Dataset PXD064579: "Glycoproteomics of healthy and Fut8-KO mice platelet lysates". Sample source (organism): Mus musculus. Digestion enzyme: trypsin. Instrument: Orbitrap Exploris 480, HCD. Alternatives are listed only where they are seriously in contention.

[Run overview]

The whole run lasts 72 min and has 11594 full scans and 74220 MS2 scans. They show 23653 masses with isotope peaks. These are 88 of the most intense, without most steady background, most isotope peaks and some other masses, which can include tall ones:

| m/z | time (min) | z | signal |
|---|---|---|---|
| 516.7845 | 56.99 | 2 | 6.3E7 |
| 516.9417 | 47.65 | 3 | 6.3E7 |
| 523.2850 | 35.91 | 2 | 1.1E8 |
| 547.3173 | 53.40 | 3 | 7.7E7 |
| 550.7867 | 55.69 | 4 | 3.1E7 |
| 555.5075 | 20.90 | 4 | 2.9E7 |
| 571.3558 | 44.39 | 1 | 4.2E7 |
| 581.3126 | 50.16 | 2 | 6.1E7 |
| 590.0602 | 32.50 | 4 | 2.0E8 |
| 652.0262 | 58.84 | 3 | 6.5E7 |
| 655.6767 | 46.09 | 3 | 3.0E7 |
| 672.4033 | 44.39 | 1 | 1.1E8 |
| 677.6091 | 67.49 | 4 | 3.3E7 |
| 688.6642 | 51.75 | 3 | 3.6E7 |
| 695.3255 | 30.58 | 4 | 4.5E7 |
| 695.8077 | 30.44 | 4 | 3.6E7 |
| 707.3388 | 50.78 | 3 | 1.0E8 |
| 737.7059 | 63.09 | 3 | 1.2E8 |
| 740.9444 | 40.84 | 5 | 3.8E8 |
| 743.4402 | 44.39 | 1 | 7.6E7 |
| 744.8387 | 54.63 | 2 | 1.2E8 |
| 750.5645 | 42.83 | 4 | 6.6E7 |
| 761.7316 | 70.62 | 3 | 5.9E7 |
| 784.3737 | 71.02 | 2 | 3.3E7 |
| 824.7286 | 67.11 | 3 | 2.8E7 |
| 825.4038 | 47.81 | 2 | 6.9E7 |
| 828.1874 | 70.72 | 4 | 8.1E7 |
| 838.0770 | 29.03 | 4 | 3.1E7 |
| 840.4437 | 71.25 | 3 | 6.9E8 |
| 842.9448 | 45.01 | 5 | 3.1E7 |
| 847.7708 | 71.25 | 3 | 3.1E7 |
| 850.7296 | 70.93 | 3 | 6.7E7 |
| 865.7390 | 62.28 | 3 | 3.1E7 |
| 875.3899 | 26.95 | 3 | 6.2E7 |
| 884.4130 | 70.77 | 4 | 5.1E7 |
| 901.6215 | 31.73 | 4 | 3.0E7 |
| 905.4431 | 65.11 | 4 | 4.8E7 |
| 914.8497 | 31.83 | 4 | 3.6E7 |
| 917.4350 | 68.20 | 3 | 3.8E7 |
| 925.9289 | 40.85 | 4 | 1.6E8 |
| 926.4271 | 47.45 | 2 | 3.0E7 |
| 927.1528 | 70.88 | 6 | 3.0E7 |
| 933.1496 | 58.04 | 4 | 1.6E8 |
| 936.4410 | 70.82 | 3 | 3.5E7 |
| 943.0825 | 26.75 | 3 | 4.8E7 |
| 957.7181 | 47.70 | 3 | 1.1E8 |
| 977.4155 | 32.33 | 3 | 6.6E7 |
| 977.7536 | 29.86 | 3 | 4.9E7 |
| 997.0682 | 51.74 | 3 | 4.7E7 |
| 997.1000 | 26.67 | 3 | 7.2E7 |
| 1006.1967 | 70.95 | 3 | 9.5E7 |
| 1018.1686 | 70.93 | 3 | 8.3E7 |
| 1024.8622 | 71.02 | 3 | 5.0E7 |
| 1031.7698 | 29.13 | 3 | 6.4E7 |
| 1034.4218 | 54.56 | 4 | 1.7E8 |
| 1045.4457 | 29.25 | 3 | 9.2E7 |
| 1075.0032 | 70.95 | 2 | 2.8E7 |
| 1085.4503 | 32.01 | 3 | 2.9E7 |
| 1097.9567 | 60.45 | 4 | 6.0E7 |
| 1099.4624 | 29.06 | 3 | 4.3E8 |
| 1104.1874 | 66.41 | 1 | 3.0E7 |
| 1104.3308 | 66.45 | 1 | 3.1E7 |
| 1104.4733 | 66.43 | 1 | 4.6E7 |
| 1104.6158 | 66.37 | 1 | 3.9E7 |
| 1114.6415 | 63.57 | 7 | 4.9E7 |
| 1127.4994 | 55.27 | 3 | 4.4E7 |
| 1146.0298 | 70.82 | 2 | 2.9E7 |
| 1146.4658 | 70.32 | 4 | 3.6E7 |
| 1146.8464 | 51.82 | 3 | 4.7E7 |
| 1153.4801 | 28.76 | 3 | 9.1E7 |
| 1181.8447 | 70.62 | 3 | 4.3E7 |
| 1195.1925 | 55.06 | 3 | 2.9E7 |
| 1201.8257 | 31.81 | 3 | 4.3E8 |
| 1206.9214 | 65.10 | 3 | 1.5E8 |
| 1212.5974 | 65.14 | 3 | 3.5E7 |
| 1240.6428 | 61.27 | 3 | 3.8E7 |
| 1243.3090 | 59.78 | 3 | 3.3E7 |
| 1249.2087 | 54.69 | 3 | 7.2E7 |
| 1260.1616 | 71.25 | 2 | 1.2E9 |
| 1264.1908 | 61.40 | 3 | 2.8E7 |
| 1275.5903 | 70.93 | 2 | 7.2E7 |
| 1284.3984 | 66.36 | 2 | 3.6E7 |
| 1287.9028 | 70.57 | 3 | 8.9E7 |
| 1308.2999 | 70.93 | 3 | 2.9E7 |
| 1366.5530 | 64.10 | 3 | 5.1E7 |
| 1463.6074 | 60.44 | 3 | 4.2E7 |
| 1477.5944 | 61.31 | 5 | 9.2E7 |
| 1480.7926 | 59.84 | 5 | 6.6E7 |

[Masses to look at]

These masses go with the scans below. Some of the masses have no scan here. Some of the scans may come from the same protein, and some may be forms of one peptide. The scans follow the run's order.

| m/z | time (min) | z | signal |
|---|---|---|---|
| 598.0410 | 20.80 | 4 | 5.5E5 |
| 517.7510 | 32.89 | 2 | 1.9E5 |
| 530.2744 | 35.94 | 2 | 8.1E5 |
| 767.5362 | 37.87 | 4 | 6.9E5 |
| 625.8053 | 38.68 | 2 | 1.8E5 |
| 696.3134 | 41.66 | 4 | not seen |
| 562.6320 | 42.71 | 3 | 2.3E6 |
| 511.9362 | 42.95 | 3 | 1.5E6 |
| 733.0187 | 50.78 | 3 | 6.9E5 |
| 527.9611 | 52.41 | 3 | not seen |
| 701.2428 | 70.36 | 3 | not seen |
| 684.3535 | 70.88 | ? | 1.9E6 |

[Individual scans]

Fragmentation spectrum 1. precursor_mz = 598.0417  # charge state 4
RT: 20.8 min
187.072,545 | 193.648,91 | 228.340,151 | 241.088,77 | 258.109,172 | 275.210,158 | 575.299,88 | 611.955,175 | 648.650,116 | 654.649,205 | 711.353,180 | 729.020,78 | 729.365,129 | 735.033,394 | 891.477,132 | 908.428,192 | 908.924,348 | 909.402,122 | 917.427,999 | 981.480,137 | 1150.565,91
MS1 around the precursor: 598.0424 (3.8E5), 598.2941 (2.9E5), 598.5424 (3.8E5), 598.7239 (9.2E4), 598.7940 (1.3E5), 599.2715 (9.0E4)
Peak labels: 275.210 -> y2 +KK, 891.477 -> y8, 575.299 -> y10 2+ +EE, 917.427 -> y16 2+, 611.955 -> y16 3+, 981.480 -> y17 2+ +K, 654.649 -> y17 3+, 711.353 -> y19 3+ +AV, 735.033 -> y20 3+ +A, 187.072 -> b2 +DA, 258.109 -> b3 +A, 908.428 -> y16-H2O 2+, 908.924 -> y16-NH3 2+
Peptide matches: {"DAAAVKPTENNEEESASKQDKK": 0.90}
Source protein: Eukaryotic translation initiation factor 5B (Eif5b, Q05D44)

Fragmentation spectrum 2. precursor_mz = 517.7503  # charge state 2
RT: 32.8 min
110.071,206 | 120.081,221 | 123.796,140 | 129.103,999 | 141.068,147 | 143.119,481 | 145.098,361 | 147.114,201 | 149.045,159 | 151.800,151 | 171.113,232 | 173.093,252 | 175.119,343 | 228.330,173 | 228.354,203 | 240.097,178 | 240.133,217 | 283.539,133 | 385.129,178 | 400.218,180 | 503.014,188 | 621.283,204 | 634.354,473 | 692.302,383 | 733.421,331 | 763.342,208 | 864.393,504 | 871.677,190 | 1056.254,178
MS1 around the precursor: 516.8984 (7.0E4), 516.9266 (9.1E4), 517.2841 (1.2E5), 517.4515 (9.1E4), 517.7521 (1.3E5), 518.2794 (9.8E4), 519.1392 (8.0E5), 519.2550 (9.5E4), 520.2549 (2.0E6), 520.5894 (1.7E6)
Peak labels: 175.119 -> y1 +R, 692.302 -> y6, 763.342 -> y7 +A, 864.393 -> y8 +T, 171.113 -> b2 +AV, 143.119 -> a2
Peptide matches: {"AVTAADMEAR": 0.85, "other": 0.15}
Source protein: Calpain-5 (Capn5, O08688)

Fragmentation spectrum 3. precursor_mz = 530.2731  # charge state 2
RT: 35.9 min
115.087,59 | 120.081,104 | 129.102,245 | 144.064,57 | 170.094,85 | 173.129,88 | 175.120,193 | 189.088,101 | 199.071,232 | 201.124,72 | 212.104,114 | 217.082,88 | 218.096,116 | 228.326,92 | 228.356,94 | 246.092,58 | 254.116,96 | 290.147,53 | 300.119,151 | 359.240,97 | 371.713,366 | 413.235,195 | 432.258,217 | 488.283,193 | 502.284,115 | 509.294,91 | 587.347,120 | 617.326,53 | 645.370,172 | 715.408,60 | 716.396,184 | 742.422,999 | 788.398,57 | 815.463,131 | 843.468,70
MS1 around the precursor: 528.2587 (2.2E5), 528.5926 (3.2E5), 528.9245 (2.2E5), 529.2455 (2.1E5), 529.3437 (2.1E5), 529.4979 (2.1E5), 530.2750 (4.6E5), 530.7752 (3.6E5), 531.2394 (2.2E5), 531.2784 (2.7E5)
Peak labels: 175.120 -> y1 +R, 432.258 -> y4 +ASV, 645.370 -> y6 +NV, 742.422 -> y7 +P, 371.713 -> y7 2+, 843.468 -> y8 +T, 217.082 -> b2 +DT, 413.235 -> y8-H2O 2+, 199.071 -> b2-H2O, 300.119 -> b3-H2O, 189.088 -> a2, 212.104 -> int PN
Peptide matches: {"DTTPNVASVR": 0.99}
Source protein: Platelet glycoprotein Ib alpha chain (Gp1ba, O35930)

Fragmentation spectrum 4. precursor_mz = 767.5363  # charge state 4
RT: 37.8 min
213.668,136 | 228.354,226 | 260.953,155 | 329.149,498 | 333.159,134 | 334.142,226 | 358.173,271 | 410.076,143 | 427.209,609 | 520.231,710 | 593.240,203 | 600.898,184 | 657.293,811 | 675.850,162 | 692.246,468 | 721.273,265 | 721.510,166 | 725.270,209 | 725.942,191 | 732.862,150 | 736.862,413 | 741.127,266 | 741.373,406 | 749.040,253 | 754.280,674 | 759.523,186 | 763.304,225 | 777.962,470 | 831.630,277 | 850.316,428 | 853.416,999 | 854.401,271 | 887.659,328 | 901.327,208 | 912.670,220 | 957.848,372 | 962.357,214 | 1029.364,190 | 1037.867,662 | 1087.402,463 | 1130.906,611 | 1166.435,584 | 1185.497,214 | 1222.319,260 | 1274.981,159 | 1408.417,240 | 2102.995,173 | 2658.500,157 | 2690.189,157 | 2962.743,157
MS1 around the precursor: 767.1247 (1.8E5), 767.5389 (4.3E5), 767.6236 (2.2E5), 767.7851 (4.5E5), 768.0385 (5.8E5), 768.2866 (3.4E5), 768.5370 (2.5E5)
Peak labels: 520.231 -> y4, 657.293 -> y5 +H, 329.149 -> y5 2+, 853.416 -> y7 +PV, 427.209 -> y7 2+, 1185.497 -> y10 +GC[Carbamidomethyl]D, 593.240 -> y10 2+, 957.848 -> y16 2+, 1037.867 -> y17 2+ +C[Carbamidomethyl], 692.246 -> y17 3+, 1087.402 -> y18 2+ +V, 725.270 -> y18 3+, 1130.906 -> y19 2+ +S, 754.280 -> y19 3+, 1166.435 -> y20 2+ +A, 777.962 -> y20 3+, 1274.981 -> y22 2+ +GC[Carbamidomethyl], 850.316 -> y22 3+, 721.273 -> y25 4+ +FGE, 333.159 -> b3 +GQF, 1029.364 -> y17-NH3 2+, 334.142 -> int FGE
Peptide matches: {"GQFGEGC[Carbamidomethyl]ASVC[Carbamidomethyl]DC[Carbamidomethyl]DHSDGC[Carbamidomethyl]DPVHGQC[Carbamidomethyl]R": 0.90}
Source protein: Platelet endothelial aggregation receptor 1 (Pear1, Q8VIK5)

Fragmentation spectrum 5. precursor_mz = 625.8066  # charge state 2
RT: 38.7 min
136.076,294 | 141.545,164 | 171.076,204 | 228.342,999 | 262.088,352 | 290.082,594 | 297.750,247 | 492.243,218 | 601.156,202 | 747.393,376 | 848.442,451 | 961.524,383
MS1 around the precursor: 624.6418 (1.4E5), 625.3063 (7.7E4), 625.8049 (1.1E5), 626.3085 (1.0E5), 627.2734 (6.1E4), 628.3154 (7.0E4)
Peak labels: 747.393 -> y7, 848.442 -> y8 +T, 961.524 -> y9 +L, 290.082 -> b2 +C[Carbamidomethyl]E, 262.088 -> a2
Peptide matches: {"C[Carbamidomethyl]ELTSLQTNGK": 0.90}
Source protein: Platelet glycoprotein Ib alpha chain (Gp1ba, O35930)

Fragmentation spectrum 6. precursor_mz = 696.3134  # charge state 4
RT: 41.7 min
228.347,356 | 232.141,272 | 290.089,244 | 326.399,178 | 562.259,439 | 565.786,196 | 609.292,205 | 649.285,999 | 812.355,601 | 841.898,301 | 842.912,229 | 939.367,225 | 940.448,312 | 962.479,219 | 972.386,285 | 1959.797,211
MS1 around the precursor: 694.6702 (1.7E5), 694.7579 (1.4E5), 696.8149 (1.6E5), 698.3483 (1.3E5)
Peak labels: 232.141 -> y2 +GR, 562.259 -> y6, 649.285 -> y7 +S, 812.355 -> y8 +Y, 972.386 -> y9 +C[Carbamidomethyl], 841.898 -> b16 2+
Peptide matches: {"AHKGPVLC[Carbamidomethyl]VVM[Oxidation]SSNGEQC[Carbamidomethyl]YSGGTDGR": 0.60, "other": 0.40}
Source protein: Striatin (Strn, O55106), if the peptide is right

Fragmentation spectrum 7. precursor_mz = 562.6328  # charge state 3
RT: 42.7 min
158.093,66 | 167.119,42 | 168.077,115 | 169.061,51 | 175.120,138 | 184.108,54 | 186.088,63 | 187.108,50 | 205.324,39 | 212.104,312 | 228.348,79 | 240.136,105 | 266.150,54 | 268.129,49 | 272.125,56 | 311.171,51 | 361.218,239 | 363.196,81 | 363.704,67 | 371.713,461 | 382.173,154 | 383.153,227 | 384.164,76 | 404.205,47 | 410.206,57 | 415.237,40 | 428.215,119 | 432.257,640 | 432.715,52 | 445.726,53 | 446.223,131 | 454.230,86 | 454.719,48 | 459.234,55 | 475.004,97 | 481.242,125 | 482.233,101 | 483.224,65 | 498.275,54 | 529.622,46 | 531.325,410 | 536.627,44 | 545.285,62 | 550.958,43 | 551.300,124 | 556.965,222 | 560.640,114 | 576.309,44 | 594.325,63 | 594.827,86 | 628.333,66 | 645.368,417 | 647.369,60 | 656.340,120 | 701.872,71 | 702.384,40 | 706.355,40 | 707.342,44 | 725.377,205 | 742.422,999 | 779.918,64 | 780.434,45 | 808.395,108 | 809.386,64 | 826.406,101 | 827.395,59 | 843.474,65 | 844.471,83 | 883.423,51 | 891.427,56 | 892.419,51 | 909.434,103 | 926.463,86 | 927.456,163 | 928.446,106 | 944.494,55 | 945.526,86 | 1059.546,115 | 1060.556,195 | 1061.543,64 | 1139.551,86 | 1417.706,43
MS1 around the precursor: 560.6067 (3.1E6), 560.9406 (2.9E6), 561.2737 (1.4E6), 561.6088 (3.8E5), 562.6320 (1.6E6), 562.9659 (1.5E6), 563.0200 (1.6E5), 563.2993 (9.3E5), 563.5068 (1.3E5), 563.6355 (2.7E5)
Compared with scan 3, the neutral mass is about 626.34 Da heavier. The peaks in common include scan 3's y1, y4, y6, y7, y7 2+ and y8.
Peak labels: 175.120 -> y1 +R, 361.218 -> y3 +SV, 432.257 -> y4 +A, 531.325 -> y5 +V, 645.368 -> y6 +N, 742.422 -> y7 +P, 371.713 -> y7 2+, 843.474 -> y8 +T, 1059.546 -> y10 +DT, 594.325 -> y11 2+ +K, 186.088 -> b2 +QG, 168.077 -> b2-H2O, 169.061 -> b2-NH3, 268.129 -> b3-NH3, 382.173 -> b4-H2O, 383.153 -> b4-NH3, 481.242 -> b5-H2O, 926.463 -> b9-H2O, 158.093 -> a2, 184.108 -> int PN-CO, 187.108 -> int SV, 212.104 -> int PN, 272.125 -> int GVD, 311.171 -> int PNV, 446.223 -> int KDTT, 594.827 -> y11 2+ iso1
Peptide matches: {"QGVDVKDTTPNVASVR": 0.99}
Source protein: Platelet glycoprotein Ib alpha chain (Gp1ba, O35930)

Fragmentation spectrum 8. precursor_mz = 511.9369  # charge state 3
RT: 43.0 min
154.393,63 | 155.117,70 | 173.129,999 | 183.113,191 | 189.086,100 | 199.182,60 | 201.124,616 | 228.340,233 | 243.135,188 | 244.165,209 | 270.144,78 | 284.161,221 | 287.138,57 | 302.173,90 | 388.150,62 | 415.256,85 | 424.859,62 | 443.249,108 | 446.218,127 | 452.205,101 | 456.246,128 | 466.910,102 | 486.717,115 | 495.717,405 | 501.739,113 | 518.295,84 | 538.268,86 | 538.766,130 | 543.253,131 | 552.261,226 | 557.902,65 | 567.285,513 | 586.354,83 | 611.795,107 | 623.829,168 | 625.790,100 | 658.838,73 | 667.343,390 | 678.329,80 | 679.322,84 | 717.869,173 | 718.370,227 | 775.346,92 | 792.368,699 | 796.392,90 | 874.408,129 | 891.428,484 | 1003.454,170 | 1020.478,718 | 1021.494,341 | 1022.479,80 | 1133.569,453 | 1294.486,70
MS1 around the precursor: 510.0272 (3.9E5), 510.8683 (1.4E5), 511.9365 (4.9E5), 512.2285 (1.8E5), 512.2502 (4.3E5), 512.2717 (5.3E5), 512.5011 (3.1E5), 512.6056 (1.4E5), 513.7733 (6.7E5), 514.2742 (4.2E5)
Peak labels: 518.295 -> y4, 678.329 -> y5 +C[Carbamidomethyl], 792.368 -> y6 +N, 891.428 -> y7 +V, 446.218 -> y7 2+, 1020.478 -> y8 +E, 1133.569 -> y9 +L, 567.285 -> y9 2+, 623.829 -> y10 2+ +L, 667.343 -> y11 2+ +S, 717.869 -> y12 2+ +T, 201.124 -> b2 +VT, 775.346 -> y6-NH3, 874.408 -> y7-NH3, 1003.454 -> y8-NH3, 501.739 -> y8-H2O 2+, 658.838 -> y11-NH3 2+, 183.113 -> b2-H2O, 270.144 -> b3-H2O, 173.129 -> a2, 189.086 -> int TS, 243.135 -> int LE, 284.161 -> int TSL-H2O, 302.173 -> int TSL, 415.256 -> int TSLL, 443.249 -> int SLLE, 456.246 -> int LEVN, 718.370 -> y12 2+ iso1
Peptide matches: {"VTSLLEVNC[Carbamidomethyl]ENKK": 0.99}
Source protein: Platelet glycoprotein Ib alpha chain (Gp1ba, O35930)

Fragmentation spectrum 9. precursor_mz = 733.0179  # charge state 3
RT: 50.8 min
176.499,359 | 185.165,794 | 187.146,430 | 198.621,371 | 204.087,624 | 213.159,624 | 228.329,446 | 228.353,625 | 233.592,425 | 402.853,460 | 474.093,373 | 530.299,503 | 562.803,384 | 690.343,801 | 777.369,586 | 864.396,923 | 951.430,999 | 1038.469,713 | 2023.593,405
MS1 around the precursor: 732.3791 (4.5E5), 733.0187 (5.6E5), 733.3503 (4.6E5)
Peak labels: 530.299 -> y4, 690.343 -> y5 +C[Carbamidomethyl], 777.369 -> y6 +S, 864.396 -> y7 +S, 951.430 -> y8 +S, 1038.469 -> y9 +S, 213.159 -> b2 +VL, 185.165 -> a2
Peptide matches: {"VLTLESNVDSTSSSSC[Carbamidomethyl]QINR": 0.90}
Source protein: Striatin (Strn, O55106)

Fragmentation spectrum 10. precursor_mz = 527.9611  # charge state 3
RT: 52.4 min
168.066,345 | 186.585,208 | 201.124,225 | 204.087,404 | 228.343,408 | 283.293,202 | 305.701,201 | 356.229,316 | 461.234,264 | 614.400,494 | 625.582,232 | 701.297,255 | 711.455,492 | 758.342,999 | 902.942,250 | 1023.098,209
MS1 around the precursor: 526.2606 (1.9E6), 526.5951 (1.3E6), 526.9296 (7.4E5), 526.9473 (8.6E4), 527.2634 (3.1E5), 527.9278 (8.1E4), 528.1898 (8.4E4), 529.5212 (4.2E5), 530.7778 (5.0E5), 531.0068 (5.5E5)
Peak labels: 614.400 -> y6, 711.455 -> y7 +P, 356.229 -> y7 2+, 758.342 -> b7
Peptide matches: {"SSRQPSDLPGIVAVR": 0.60, "other": 0.40}
Source protein: Calpain-5 (Capn5, O08688), if the peptide is right

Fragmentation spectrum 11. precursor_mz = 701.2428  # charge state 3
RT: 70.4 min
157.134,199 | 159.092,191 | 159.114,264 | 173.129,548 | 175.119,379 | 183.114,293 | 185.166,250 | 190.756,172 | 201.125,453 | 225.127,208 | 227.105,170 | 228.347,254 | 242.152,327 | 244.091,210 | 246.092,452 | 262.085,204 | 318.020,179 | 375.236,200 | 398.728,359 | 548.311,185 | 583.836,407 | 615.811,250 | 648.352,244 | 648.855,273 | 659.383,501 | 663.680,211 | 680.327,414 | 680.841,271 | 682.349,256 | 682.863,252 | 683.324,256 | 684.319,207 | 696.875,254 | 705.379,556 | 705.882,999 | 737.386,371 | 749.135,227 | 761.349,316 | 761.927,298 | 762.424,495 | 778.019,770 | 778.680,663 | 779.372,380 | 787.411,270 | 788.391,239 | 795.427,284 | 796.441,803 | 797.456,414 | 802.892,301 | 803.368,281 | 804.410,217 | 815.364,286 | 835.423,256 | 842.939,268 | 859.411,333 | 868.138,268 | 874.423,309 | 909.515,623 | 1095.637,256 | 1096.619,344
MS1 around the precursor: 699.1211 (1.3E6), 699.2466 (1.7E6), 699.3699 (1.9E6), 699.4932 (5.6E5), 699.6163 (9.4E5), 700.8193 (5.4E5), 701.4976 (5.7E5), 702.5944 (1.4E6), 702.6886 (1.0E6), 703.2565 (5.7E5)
Peak labels: no assignments
Peptide matches: no confident match

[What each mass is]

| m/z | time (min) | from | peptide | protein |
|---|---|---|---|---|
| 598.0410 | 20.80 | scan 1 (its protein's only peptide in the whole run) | DAAAVKPTENNEEESASKQDKK | Eif5b (rests on one peptide) |
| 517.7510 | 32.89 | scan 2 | AVTAADMEAR | Capn5 |
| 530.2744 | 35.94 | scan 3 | DTTPNVASVR | Gp1ba |
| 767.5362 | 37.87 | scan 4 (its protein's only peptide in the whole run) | GQFGEGC[Carbamidomethyl]ASVC[Carbamidomethyl]DC[Carbamidomethyl]DHSDGC[Carbamidomethyl]DPVHGQC[Carbamidomethyl]R | Pear1 (rests on one peptide) |
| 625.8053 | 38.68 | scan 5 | C[Carbamidomethyl]ELTSLQTNGK | Gp1ba |
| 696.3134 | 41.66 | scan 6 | AHKGPVLC[Carbamidomethyl]VVM[Oxidation]SSNGEQC[Carbamidomethyl]YSGGTDGR (uncertain) | Strn, if the peptide is right |
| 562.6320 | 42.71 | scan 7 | QGVDVKDTTPNVASVR | Gp1ba |
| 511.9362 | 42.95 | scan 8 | VTSLLEVNC[Carbamidomethyl]ENKK | Gp1ba |
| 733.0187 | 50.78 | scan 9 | VLTLESNVDSTSSSSC[Carbamidomethyl]QINR | Strn |
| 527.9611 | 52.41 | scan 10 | SSRQPSDLPGIVAVR (uncertain) | Capn5, if the peptide is right |
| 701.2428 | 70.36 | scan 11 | unassigned | - |
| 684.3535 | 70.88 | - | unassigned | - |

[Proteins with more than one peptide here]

- Scans 3, 5, 7 and 8: 4 peptides of Platelet glycoprotein Ib alpha chain (Gp1ba, O35930). These scans cover residues 25-37, 81-91 and 248-263 of its 734 residues.